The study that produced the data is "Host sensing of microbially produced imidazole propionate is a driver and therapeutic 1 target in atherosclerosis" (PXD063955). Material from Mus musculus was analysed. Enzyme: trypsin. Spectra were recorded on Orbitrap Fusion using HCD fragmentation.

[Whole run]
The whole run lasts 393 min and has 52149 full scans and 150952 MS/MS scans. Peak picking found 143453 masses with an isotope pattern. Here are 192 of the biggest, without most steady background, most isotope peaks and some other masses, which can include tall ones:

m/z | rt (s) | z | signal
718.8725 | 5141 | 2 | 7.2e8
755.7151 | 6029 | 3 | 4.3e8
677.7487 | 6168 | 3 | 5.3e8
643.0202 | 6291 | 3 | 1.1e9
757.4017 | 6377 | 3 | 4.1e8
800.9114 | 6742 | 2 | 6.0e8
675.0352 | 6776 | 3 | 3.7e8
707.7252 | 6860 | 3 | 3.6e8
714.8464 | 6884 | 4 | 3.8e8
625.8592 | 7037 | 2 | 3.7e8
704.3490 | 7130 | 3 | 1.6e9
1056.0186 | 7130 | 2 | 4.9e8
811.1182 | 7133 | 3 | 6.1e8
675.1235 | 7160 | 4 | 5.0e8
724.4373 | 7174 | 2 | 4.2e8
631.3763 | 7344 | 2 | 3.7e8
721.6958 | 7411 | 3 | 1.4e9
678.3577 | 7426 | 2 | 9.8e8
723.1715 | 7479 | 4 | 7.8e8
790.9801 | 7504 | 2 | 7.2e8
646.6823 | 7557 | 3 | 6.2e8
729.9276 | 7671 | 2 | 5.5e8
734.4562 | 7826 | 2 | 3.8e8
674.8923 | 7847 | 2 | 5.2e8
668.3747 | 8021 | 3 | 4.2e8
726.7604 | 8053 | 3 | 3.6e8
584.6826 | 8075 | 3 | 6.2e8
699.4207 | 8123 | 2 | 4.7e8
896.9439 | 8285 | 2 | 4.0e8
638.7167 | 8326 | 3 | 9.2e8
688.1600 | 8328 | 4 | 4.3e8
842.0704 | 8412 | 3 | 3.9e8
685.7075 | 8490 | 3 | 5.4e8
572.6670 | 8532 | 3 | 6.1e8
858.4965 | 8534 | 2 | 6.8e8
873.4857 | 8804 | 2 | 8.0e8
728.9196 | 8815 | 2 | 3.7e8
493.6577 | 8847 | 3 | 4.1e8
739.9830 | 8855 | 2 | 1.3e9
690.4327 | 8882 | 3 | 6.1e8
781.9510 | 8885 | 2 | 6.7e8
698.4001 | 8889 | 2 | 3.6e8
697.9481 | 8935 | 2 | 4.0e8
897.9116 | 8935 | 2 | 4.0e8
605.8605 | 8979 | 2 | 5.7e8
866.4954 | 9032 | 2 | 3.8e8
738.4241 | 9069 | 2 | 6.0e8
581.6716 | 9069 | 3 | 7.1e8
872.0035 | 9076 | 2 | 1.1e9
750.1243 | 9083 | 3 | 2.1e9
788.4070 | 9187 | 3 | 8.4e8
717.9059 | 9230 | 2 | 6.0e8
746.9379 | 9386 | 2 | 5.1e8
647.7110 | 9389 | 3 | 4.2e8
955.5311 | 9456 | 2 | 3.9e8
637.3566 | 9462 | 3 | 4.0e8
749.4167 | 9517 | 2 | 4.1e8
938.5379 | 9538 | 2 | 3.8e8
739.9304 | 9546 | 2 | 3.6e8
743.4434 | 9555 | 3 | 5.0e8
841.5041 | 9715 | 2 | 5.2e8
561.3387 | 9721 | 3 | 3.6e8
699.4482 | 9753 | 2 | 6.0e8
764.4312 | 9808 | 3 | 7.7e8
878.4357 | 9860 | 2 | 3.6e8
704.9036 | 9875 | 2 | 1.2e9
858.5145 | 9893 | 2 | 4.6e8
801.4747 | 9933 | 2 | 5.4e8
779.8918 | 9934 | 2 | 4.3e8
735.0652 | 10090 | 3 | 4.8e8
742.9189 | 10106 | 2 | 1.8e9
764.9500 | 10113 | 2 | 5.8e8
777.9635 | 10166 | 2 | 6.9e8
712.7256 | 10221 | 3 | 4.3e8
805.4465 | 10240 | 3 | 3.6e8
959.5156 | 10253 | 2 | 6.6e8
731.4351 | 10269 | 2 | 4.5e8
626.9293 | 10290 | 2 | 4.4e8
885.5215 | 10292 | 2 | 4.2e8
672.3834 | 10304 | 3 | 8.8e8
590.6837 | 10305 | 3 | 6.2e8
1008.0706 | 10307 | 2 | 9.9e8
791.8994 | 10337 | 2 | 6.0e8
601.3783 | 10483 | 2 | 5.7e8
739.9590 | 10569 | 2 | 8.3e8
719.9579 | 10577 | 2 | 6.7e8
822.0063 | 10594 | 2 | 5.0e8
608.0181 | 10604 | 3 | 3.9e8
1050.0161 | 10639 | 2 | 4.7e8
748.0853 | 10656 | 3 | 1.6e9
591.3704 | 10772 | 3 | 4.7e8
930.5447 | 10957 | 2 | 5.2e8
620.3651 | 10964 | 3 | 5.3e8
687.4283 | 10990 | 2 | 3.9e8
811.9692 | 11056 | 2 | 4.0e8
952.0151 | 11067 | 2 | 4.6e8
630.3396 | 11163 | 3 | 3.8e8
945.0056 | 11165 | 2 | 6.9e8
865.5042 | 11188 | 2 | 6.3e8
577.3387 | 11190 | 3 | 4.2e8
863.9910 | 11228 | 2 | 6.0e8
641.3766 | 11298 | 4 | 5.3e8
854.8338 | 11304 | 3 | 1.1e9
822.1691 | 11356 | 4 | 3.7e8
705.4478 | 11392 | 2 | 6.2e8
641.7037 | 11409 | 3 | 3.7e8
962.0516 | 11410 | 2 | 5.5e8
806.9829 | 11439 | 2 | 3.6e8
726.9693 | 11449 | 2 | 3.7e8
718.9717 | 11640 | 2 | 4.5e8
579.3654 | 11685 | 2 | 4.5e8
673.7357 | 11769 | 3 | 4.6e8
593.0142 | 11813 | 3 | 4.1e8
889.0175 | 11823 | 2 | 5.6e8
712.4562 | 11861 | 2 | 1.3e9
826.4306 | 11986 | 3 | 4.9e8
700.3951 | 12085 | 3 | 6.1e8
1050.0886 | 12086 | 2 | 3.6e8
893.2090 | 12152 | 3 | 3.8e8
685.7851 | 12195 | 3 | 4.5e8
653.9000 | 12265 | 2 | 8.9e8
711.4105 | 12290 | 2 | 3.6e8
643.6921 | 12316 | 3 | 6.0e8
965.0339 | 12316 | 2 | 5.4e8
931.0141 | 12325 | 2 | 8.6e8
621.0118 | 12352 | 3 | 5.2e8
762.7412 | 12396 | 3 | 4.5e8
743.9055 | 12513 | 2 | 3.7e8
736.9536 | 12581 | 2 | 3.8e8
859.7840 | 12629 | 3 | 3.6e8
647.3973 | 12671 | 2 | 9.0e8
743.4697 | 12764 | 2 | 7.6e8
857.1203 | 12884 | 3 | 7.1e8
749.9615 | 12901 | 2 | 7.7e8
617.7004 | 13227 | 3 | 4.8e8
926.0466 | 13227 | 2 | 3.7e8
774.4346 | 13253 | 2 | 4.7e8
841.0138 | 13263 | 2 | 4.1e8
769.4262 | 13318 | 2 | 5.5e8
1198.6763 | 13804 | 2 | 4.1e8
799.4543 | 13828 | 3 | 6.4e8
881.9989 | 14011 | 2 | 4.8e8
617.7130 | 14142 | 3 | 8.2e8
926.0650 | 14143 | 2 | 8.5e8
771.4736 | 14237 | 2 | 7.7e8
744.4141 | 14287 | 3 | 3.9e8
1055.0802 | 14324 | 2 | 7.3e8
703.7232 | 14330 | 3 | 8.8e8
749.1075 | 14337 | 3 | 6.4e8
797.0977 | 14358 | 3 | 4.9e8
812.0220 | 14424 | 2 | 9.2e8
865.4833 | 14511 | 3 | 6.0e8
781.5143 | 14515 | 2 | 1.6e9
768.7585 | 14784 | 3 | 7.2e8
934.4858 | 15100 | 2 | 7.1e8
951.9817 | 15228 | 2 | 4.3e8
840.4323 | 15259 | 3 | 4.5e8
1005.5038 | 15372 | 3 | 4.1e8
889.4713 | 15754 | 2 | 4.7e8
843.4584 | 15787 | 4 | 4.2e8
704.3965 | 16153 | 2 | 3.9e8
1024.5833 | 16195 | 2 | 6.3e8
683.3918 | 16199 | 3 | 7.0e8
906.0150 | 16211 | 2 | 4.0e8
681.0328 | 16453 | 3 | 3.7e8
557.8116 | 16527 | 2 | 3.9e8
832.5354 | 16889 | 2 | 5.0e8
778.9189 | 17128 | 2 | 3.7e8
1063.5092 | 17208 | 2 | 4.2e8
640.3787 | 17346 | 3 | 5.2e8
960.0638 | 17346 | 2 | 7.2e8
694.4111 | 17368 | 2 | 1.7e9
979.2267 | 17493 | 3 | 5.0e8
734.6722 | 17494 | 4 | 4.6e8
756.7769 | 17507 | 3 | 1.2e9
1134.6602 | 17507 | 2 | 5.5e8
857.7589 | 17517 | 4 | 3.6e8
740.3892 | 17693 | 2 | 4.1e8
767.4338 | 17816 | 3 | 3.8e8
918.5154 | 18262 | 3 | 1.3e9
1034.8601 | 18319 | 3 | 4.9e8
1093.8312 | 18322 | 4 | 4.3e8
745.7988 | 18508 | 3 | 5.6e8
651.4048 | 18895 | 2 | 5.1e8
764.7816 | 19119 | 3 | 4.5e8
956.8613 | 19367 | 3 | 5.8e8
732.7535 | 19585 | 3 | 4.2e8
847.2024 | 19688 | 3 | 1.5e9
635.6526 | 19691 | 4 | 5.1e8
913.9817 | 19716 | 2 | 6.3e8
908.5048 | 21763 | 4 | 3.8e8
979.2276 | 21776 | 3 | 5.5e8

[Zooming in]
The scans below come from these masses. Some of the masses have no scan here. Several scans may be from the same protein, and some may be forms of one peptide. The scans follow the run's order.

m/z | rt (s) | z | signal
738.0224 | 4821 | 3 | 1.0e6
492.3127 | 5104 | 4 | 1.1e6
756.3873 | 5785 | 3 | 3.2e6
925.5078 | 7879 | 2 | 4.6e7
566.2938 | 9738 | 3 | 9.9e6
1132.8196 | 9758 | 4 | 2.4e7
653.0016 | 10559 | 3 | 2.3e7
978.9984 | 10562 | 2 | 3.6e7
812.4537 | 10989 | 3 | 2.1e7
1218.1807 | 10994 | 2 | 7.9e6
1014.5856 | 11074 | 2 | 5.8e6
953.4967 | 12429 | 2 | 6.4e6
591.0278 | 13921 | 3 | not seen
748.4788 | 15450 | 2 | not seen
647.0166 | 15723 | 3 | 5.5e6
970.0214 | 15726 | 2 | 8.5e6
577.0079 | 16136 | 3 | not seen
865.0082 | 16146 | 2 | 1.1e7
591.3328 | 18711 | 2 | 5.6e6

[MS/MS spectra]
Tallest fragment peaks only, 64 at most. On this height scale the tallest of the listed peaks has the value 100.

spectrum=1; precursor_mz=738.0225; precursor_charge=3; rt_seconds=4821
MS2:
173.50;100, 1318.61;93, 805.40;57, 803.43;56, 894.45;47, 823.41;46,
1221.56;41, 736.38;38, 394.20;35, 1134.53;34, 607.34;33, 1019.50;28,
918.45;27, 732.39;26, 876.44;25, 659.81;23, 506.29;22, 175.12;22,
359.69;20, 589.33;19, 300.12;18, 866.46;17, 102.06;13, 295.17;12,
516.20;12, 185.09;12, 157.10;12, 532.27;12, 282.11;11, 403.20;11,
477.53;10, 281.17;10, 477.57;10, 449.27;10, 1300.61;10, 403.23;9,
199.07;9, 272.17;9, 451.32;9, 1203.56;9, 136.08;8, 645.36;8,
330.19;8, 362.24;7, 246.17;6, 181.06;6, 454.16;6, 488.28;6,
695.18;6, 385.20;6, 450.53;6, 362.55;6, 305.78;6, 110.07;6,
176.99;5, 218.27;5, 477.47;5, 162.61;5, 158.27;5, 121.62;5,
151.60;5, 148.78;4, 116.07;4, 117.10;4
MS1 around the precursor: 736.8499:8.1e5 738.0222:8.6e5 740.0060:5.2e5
Peptide call: [TMTpro]-GSGTESAPSDTDASLEVER [almost certain, 99%]
Explained peaks: 102.06: immonium E, 157.10: int PS-CO, 175.12: y1, 185.09: int PS, 282.11: int PSD-H2O, 300.12: int PSD, 362.24: b1, 403.23: y3, 449.27: b2, 488.28: b3-H2O, 506.29: b3, 516.20: int PSDTD, 532.27: y4, 589.33: b4-H2O, 607.34: b4, 645.36: y5, 659.81: y12++, 732.39: y6, 736.38: b5, 803.43: y7, 805.40: b6-H2O, 823.41: b6, 866.46: a7, 876.44: b7-H2O, 894.45: b7, 918.45: y8, 1019.50: y9, 1134.53: y10, 1203.56: y11-H2O, 1221.56: y11, 1300.61: y12-H2O, 1318.61: y12

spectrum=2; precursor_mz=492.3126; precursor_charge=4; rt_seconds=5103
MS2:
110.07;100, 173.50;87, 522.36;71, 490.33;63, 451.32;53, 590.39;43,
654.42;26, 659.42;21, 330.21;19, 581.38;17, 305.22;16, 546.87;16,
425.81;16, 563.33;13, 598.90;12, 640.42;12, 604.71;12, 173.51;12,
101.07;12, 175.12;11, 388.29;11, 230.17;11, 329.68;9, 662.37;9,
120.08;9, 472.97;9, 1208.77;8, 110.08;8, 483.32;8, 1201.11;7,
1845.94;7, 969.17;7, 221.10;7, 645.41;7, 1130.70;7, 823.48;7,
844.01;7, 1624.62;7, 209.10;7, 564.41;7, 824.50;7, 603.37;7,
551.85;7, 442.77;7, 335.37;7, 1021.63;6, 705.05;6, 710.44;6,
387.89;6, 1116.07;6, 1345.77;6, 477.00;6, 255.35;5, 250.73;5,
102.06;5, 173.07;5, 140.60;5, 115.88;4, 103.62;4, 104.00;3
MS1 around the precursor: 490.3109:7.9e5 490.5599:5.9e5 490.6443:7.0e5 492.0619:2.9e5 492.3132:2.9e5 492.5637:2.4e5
Peptide call: [TMTpro]-K[TMTpro]IEISQHAK[TMTpro] [almost certain, 99%]
Explained peaks: 101.07: immonium Q, 102.06: immonium E, 110.07: immonium H, 209.10: int HA, 305.22: tag ion, 330.21: y3++, 425.81: b2++, 451.32: y1, 490.33: b3++, 522.36: y2, 546.87: b4++, 581.38: b5-H2O++, 590.39: b5++, 645.41: b6-H2O++, 654.42: b6++, 659.42: y3

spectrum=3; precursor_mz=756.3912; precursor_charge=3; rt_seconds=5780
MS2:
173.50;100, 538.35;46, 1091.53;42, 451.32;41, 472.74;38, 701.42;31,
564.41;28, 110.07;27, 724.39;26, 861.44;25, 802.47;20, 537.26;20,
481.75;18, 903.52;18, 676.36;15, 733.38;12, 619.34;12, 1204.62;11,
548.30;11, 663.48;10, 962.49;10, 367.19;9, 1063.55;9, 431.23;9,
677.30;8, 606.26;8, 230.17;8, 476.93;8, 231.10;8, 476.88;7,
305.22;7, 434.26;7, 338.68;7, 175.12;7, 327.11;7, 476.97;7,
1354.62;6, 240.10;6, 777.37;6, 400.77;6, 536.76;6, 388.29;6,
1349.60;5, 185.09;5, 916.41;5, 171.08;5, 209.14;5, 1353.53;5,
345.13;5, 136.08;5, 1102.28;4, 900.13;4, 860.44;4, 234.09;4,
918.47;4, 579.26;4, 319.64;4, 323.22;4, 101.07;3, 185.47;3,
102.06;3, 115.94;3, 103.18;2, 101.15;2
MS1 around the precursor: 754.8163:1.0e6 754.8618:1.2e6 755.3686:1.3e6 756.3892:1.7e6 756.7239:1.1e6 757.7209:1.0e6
Peptide call: [TMTpro]-ENAGGQTEIC[Carbamidomethyl]TTYSK[TMTpro] [almost certain, 99%]
Explained peaks: 101.07: immonium Q, 102.06: immonium E, 136.08: immonium Y, 231.10: int TE, 305.22: tag ion, 434.26: b1, 451.32: y1, 538.35: y2, 548.30: b2, 619.34: b3, 676.36: b4, 701.42: y3, 733.38: b5, 802.47: y4, 860.44: y13++, 861.44: b6, 903.52: y5, 962.49: b7, 1063.55: y6, 1091.53: b8, 1204.62: b9

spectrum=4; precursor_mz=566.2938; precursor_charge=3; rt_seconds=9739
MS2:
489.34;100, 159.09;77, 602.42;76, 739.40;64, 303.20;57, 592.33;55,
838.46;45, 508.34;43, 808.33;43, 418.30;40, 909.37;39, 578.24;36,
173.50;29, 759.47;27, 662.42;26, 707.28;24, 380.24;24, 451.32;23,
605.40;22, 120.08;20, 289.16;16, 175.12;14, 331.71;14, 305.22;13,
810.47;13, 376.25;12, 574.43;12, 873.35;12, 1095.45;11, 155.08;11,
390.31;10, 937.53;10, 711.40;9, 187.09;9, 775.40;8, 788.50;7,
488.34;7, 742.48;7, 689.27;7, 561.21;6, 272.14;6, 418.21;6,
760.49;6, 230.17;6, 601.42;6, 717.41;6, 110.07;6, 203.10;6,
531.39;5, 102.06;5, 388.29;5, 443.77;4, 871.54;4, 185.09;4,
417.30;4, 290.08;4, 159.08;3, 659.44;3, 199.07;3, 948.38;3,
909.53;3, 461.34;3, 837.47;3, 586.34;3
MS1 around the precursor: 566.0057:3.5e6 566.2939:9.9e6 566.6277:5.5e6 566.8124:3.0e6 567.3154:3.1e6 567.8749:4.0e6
Peptide call: [TMTpro]-IAIWTTEC[Carbamidomethyl]ENR [almost certain, 99%]
Explained peaks: 102.06: immonium E, 159.09: immonium W, 175.12: y1, 185.09: int TT-H2O, 203.10: int TT, 272.14: y2-NH3, 289.16: y2, 290.08: int EC[Carbamidomethyl], 305.22: tag ion, 390.31: a1, 418.21: y3, 418.30: b1, 461.34: a2, 489.34: b2, 561.21: y4-NH3, 574.43: a3, 578.24: y4, 602.42: b3, 689.27: y5-H2O, 707.28: y5, 788.50: b4, 808.33: y6, 871.54: b5-H2O, 909.37: y7, 1095.45: y8

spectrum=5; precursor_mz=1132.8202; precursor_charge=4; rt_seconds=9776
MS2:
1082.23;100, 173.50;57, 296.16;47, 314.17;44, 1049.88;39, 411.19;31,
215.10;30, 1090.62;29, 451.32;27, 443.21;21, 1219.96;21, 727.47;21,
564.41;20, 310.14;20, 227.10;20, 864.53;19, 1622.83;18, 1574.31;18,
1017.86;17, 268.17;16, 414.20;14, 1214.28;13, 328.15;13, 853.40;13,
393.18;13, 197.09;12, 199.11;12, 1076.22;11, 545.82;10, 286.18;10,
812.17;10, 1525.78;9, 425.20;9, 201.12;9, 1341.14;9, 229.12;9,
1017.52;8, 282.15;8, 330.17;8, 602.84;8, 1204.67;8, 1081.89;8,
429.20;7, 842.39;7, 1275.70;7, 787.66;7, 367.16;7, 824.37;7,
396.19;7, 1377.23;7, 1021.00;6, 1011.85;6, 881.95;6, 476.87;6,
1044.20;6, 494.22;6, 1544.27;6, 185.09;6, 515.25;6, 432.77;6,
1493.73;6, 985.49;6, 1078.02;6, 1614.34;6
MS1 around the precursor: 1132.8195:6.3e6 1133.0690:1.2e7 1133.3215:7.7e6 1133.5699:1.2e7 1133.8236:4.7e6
Peptide call: [Acetyl]-ATVEPETTPTTNPPPAEEEK[TMTpro]TESNQEVANPEHYIK[TMTpro] [highly likely, 90%]
Explained peaks: 197.09: b2-H2O, 199.11: int TP, 201.12: int TV, 215.10: b2, 227.10: int EP, 229.12: int VE, 286.18: a3, 296.16: b3-H2O, 310.14: int PET-H2O, 314.17: b3, 328.15: int PET, 330.17: int TVE, 414.20: int PTTN, 425.20: b4-H2O, 429.20: int PETT, 432.77: y4++, 443.21: b4, 451.32: y1, 545.82: y6++, 564.41: y2, 602.84: y7++, 727.47: y3, 853.40: b8-H2O, 864.53: y4, 1017.52: y21+++, 1017.86: y21+++ M+1, 1049.88: y22+++, 1082.23: y23+++, 1090.62: y6, 1204.67: y7, 1219.96: y27+++, 1275.70: y8, 1377.23: y18++, 1525.78: y21++, 1574.31: y22++, 1614.34: y23-NH3++, 1622.83: y23++

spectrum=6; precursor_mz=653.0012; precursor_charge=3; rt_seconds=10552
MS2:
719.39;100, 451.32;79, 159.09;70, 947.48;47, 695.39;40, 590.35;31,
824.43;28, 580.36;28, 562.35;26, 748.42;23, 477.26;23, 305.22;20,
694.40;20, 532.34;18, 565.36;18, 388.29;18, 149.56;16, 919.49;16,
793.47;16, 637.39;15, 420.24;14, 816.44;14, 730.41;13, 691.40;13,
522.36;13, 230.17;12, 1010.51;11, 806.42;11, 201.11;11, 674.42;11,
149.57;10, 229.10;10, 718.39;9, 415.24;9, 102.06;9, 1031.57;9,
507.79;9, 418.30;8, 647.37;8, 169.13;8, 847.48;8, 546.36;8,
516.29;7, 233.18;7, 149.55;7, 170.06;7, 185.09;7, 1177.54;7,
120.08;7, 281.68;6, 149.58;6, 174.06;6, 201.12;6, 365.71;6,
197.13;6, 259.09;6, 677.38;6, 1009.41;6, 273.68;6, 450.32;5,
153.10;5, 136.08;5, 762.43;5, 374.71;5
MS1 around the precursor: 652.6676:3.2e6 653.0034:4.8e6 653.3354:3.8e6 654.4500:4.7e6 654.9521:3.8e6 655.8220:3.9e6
Peptide call: [TMTpro]-DGIEPMWEDEK[TMTpro] [almost certain, 99%]
Explained peaks: 102.06: immonium E, 159.09: immonium W, 201.11: int PM-CO, 229.10: int PM, 281.68: y2-H2O++, 305.22: tag ion, 420.24: b1, 451.32: y1, 477.26: b2, 562.35: a3, 580.36: y2, 590.35: b3, 677.38: y3-H2O, 691.40: a4, 695.39: y3, 719.39: b4, 806.42: y4-H2O, 816.44: b5, 824.43: y4, 919.49: a6, 947.48: b6, 1010.51: y5

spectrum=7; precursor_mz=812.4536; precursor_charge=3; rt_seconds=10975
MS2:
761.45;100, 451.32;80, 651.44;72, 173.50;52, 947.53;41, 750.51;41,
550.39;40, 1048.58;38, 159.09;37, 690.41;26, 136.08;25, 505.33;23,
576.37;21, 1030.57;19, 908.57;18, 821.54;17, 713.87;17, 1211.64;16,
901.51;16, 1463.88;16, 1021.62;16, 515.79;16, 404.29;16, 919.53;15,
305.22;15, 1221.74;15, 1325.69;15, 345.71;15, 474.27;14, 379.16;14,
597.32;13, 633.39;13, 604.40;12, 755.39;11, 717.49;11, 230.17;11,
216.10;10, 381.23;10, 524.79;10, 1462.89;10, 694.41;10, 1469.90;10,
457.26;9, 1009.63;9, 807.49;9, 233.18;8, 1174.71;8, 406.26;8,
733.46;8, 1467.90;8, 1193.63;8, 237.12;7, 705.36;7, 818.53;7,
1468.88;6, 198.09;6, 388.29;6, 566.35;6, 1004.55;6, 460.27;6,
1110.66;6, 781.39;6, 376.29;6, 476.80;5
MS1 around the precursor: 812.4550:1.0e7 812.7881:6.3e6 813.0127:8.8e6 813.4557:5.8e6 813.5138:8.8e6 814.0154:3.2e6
Peptide call: [TMTpro]-TVAGGAWTYNTTSAVTVK[TMTpro] [almost certain, 99%]
Explained peaks: 136.08: immonium Y, 159.09: immonium W, 198.09: int NT-H2O, 216.10: int NT, 305.22: tag ion, 379.16: int TYN, 406.26: b1, 451.32: y1, 505.33: b2, 550.39: y2, 576.37: b3, 633.39: b4, 651.44: y3, 690.41: b5, 733.46: a6, 750.51: y4, 761.45: b6, 821.54: y5, 947.53: b7, 1009.63: y7, 1030.57: b8-H2O, 1048.58: b8, 1110.66: y8, 1193.63: b9-H2O, 1211.64: b9, 1325.69: b10
Further peaks fit a co-eluting peptide: [TMTpro]-VTVLTLQDK[TMTpro] [z=2] - 566.35: y2, 604.40: b3, 694.41: y3, 717.49: b4, 807.49: y4, 818.53: b5, 1021.62: y6, 1174.71: b8, 1221.74: y8

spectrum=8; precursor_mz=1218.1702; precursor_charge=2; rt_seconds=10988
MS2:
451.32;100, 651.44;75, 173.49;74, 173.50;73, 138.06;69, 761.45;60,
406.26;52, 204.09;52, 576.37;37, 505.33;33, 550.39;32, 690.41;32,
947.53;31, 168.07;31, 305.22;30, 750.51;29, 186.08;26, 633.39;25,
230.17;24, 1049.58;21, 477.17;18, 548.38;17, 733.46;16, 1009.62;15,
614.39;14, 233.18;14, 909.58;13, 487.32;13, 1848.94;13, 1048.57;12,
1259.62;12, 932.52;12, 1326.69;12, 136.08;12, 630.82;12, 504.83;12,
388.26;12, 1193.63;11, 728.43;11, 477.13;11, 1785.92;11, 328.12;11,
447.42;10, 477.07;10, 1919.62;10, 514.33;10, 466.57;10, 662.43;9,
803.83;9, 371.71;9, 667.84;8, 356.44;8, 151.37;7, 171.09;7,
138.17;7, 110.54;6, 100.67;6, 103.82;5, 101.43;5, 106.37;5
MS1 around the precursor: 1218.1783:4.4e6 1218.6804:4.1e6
Same neutral mass as scan 7, in a different charge state and at about the same time. Shared peaks include scan 7's b6, b7, b8, y1, y2, y3, y4 and y7.
Peptide call: [TMTpro]-TVAGGAWTYNTTSAVTVK[TMTpro] [highly likely, 90%]
Explained peaks: 136.08: immonium Y, 305.22: tag ion, 406.26: b1, 451.32: y1, 487.32: b2-H2O, 505.33: b2, 548.38: a3, 550.39: y2, 576.37: b3, 633.39: b4, 651.44: y3, 690.41: b5, 733.46: a6, 750.51: y4, 761.45: b6, 947.53: b7, 1009.62: y7, 1048.57: b8, 1193.63: b9-H2O

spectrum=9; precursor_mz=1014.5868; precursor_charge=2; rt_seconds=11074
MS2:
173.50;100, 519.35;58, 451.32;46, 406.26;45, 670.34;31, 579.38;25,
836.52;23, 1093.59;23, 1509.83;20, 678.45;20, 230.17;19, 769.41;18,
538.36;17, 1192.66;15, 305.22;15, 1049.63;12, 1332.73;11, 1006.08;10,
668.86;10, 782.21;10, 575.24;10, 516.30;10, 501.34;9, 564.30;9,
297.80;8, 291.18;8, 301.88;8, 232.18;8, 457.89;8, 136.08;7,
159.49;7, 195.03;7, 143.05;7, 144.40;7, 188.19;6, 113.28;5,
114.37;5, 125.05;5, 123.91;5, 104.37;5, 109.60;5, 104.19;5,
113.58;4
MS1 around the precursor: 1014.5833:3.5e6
Peptide call: [TMTpro]-TLPFSENVSAVQK[TMTpro] [almost certain, 99%]
Explained peaks: 305.22: tag ion, 406.26: b1, 451.32: y1, 501.34: b2-H2O, 519.35: b2, 575.24: int PFSEN, 579.38: y2, 678.45: y3, 836.52: y5, 1006.08: precursor-NH3++, 1049.63: y7, 1093.59: b7, 1192.66: b8, 1332.73: b10-H2O, 1509.83: y11

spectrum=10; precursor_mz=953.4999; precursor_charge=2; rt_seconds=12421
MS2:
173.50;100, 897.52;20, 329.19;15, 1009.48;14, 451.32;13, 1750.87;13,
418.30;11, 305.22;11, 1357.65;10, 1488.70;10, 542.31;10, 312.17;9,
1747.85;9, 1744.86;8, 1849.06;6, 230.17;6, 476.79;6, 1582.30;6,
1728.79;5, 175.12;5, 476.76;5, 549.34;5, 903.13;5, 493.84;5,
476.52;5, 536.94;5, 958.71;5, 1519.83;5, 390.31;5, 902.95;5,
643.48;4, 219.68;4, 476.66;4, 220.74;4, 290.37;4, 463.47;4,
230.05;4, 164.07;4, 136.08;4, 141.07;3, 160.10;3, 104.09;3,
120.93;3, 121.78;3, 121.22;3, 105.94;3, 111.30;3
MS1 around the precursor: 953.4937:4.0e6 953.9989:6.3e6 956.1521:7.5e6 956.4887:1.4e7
Peptide call: [TMTpro]-LMGC[Carbamidomethyl]QDILENVPGR [highly likely, 90%]
Explained peaks: 175.12: y1, 305.22: tag ion, 312.17: y3-NH3, 329.19: y3, 390.31: a1, 418.30: b1, 542.31: y5, 549.34: b2, 897.52: y8, 1009.48: b6, 1357.65: y12, 1488.70: y13

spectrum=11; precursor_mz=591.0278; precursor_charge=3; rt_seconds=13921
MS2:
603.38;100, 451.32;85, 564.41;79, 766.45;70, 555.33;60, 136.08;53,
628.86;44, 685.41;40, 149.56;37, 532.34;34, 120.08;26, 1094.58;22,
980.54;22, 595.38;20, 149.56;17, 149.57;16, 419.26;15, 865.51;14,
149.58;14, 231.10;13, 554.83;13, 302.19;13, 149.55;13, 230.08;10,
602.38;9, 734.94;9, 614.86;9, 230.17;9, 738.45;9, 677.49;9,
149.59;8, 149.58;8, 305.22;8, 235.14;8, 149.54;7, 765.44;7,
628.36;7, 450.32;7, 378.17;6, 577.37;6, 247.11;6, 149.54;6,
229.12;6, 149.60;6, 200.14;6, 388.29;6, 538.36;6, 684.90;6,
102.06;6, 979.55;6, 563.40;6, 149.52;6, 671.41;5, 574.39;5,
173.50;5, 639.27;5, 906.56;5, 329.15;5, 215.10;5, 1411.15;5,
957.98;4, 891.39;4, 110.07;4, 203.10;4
Peptide call: [TMTpro]-NLAYVDNILK[TMTpro] [almost certain, 99%]
Explained peaks: 136.08: immonium Y, 215.10: int VD, 230.08: int DN, 305.22: tag ion, 329.15: int VDN, 378.17: int YVD, 419.26: b1, 451.32: y1, 532.34: b2, 564.41: y2, 603.38: b3, 677.49: y3, 738.45: a4, 766.45: b4, 865.51: b5, 906.56: y5, 980.54: b6, 1094.58: b7

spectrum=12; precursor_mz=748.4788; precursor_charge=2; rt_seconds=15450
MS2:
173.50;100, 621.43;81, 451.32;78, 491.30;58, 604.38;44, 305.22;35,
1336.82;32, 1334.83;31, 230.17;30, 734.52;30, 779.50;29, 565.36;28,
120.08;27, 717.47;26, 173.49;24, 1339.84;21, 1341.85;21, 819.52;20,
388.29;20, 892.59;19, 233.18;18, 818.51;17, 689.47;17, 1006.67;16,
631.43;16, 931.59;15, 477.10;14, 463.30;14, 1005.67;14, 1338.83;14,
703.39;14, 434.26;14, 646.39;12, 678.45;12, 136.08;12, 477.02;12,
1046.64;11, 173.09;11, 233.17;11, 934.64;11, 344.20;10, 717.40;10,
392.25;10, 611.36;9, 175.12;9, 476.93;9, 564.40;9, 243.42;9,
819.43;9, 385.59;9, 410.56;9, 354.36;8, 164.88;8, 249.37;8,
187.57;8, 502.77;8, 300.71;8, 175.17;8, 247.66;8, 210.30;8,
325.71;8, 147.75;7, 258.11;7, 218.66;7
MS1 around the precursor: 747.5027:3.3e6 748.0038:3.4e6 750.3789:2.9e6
Peptide call: [TMTpro]-WLITLNK[TMTpro] [almost certain, 99%]
Explained peaks: 305.22: tag ion, 451.32: y1, 463.30: a1, 491.30: b1, 565.36: y2, 604.38: b2, 678.45: y3, 689.47: a3, 717.47: b3, 779.50: y4, 818.51: b4, 892.59: y5, 931.59: b5, 1005.67: y6, 1006.67: y6 M+1

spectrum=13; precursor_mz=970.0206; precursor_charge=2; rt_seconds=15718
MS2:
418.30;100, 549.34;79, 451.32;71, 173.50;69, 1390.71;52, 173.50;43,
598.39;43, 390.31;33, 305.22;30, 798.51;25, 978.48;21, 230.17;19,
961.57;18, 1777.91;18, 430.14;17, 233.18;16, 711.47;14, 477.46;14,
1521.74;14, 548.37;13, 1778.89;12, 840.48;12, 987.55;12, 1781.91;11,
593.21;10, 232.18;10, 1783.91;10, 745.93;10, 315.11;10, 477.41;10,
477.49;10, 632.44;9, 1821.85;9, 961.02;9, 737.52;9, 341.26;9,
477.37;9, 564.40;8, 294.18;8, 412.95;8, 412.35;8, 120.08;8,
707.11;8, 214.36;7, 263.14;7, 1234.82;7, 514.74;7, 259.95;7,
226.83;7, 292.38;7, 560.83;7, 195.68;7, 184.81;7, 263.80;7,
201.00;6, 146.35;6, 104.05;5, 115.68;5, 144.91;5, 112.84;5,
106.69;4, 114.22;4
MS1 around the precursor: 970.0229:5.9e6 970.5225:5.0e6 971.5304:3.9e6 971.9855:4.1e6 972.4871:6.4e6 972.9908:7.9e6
Peptide call: [TMTpro]-LMPGC[Carbamidomethyl]DYSLFK[TMTpro] [almost certain, 99%]
Explained peaks: 104.05: immonium M, 120.08: immonium F, 305.22: tag ion, 315.11: int PGC[Carbamidomethyl], 390.31: a1, 418.30: b1, 430.14: int PGC[Carbamidomethyl]D, 451.32: y1, 549.34: b2, 593.21: int PGC[Carbamidomethyl]DY, 598.39: y2, 711.47: y3, 798.51: y4, 961.02: precursor-H2O++, 961.57: y5, 978.48: b6, 1390.71: y9, 1521.74: y10

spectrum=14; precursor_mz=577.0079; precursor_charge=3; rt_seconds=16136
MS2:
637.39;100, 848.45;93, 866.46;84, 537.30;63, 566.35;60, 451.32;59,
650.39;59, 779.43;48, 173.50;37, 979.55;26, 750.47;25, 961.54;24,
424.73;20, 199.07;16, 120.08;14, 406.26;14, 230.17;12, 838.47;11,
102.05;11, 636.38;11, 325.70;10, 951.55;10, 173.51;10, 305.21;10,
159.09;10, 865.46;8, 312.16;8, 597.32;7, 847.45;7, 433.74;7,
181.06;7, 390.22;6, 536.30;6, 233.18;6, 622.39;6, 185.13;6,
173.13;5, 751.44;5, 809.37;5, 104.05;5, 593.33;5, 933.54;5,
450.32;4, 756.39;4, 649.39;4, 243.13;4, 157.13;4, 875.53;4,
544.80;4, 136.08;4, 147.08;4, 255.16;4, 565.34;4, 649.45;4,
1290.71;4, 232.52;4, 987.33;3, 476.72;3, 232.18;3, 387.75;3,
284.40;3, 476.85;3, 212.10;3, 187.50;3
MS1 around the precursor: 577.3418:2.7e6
Peptide call: [TMTpro]-TMLESLIADK[TMTpro] [almost certain, 99%]
Explained peaks: 102.05: immonium E, 104.05: immonium M, 157.13: int IA-CO, 185.13: int IA, 243.13: int LE, 305.21: tag ion, 406.26: b1, 451.32: y1, 537.30: b2, 566.35: y2, 622.39: a3, 637.39: y3, 650.39: b3, 750.47: y4, 751.44: a4, 779.43: b4, 838.47: a5, 848.45: b5-H2O, 866.46: b5, 951.55: a6, 961.54: b6-H2O, 979.55: b6

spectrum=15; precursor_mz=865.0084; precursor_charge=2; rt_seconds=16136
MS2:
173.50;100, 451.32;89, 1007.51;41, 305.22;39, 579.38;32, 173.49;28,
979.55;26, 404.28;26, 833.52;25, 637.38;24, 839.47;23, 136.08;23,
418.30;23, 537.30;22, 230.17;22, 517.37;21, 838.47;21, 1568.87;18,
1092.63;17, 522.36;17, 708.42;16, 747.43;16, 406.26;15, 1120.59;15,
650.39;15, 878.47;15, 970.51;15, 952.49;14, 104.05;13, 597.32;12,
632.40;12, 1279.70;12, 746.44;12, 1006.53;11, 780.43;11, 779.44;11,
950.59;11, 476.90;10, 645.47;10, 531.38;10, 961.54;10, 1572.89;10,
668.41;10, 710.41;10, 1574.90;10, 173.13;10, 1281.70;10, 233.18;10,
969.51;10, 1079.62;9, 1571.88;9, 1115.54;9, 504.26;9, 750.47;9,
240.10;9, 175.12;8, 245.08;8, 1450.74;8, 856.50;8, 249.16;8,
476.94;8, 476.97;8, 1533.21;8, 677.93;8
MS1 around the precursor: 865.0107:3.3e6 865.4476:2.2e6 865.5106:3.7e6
The same neutral mass as scan 14, in a different charge state and at about the same time. Recurring here: that scan's b1, b2, b3, b4, b6, y1, y3 and y4.
Peptide call: [TMTpro]-TMLESLIADK[TMTpro] [almost certain, 99%]
Explained peaks: 104.05: immonium M, 305.22: tag ion, 406.26: b1, 451.32: y1, 537.30: b2, 637.38: y3, 650.39: b3, 750.47: y4, 779.44: b4, 856.50: precursor-NH3++, 950.59: y6, 961.54: b6-H2O, 979.55: b6, 1079.62: y7, 1092.63: b7

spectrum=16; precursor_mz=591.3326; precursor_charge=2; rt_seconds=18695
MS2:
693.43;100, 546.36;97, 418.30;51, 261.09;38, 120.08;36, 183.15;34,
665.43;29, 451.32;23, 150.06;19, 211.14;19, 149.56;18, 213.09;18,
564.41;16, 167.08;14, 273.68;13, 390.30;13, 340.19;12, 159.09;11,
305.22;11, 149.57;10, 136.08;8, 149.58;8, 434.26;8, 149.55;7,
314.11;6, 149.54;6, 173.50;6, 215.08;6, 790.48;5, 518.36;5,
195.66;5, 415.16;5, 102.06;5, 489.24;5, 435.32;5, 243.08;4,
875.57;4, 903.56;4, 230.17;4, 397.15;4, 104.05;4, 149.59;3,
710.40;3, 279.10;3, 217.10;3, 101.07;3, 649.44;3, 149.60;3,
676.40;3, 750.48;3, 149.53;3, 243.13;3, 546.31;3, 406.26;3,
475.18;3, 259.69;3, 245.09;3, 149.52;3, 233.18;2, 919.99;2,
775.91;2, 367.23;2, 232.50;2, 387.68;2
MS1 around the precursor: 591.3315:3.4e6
Peptide call: [TMTpro]-IQFPIEM [almost certain, 98%]
Explained peaks: 101.07: immonium Q, 102.06: immonium E, 104.05: immonium M, 120.08: immonium F, 150.06: y1, 183.15: int PI-CO, 211.14: int PI, 243.13: int IE, 261.09: y2-H2O, 279.10: y2, 305.22: tag ion, 340.19: int PIE, 390.30: a1, 418.30: b1, 489.24: y4, 518.36: a2, 546.36: b2, 665.43: a3, 676.40: b3-NH3, 693.43: b3, 790.48: b4, 875.57: a5, 903.56: b5

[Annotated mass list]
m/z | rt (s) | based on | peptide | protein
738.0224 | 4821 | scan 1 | [TMTpro]-GSGTESAPSDTDASLEVER | Tecpr1
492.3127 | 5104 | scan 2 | [TMTpro]-K[TMTpro]IEISQHAK[TMTpro] | Rpl37a
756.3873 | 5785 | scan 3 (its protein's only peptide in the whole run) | [TMTpro]-ENAGGQTEIC[Carbamidomethyl]TTYSK[TMTpro] | Phaf1 (rests on one peptide)
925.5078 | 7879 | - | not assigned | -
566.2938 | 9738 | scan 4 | [TMTpro]-IAIWTTEC[Carbamidomethyl]ENR | Eif4e
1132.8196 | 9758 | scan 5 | [Acetyl]-ATVEPETTPTTNPPPAEEEK[TMTpro]TESNQEVANPEHYIK[TMTpro] | Eif4e
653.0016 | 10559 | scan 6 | [TMTpro]-DGIEPMWEDEK[TMTpro] | Eif4e
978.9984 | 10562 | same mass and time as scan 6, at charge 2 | [TMTpro]-DGIEPMWEDEK[TMTpro] | Eif4e
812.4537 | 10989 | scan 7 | [TMTpro]-TVAGGAWTYNTTSAVTVK[TMTpro] | Rpl37a
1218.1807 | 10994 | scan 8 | [TMTpro]-TVAGGAWTYNTTSAVTVK[TMTpro] | Rpl37a
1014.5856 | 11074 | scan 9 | [TMTpro]-TLPFSENVSAVQK[TMTpro] | Pkn2
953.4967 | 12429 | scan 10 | [TMTpro]-LMGC[Carbamidomethyl]QDILENVPGR | Pkn2
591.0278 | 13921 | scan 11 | [TMTpro]-NLAYVDNILK[TMTpro] | Pkn2
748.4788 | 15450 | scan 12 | [TMTpro]-WLITLNK[TMTpro] | Eif4e
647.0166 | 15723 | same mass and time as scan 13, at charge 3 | [TMTpro]-LMPGC[Carbamidomethyl]DYSLFK[TMTpro] | Eif4e
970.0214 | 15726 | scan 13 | [TMTpro]-LMPGC[Carbamidomethyl]DYSLFK[TMTpro] | Eif4e
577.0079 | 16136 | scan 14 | [TMTpro]-TMLESLIADK[TMTpro] | Cyfip1 (or a close relative)
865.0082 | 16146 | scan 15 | [TMTpro]-TMLESLIADK[TMTpro] | Cyfip1 (or a close relative)
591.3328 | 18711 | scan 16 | [TMTpro]-IQFPIEM | Cyfip1 (or a close relative)

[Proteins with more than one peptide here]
- Scans 2, 7 and 8: 2 peptides of Large ribosomal subunit protein eL43 (Rpl37a, P61514). These scans cover residues 28-36 and 63-80 of its 92 residues.
- Scans 4, 5, 6, 12 and 13: 5 peptides of Eukaryotic translation initiation factor 4E (Eif4e, P63073). These scans cover residues 2-36, 85-106, 113-119 and 163-173 of its 217 residues.
- Scans 9, 10 and 11: 3 peptides of Serine/threonine-protein kinase N2 (Pkn2, Q8BWW9). These scans cover residues 21-33, 78-87 and 334-347 of its 983 residues.
- Scans 14, 15 and 16: 2 peptides of Cytoplasmic FMR1-interacting protein 1 (Cyfip1, Q7TMB8). These scans cover residues 564-573 and 636-642 of its 1253 residues. Each could also come from a close relative.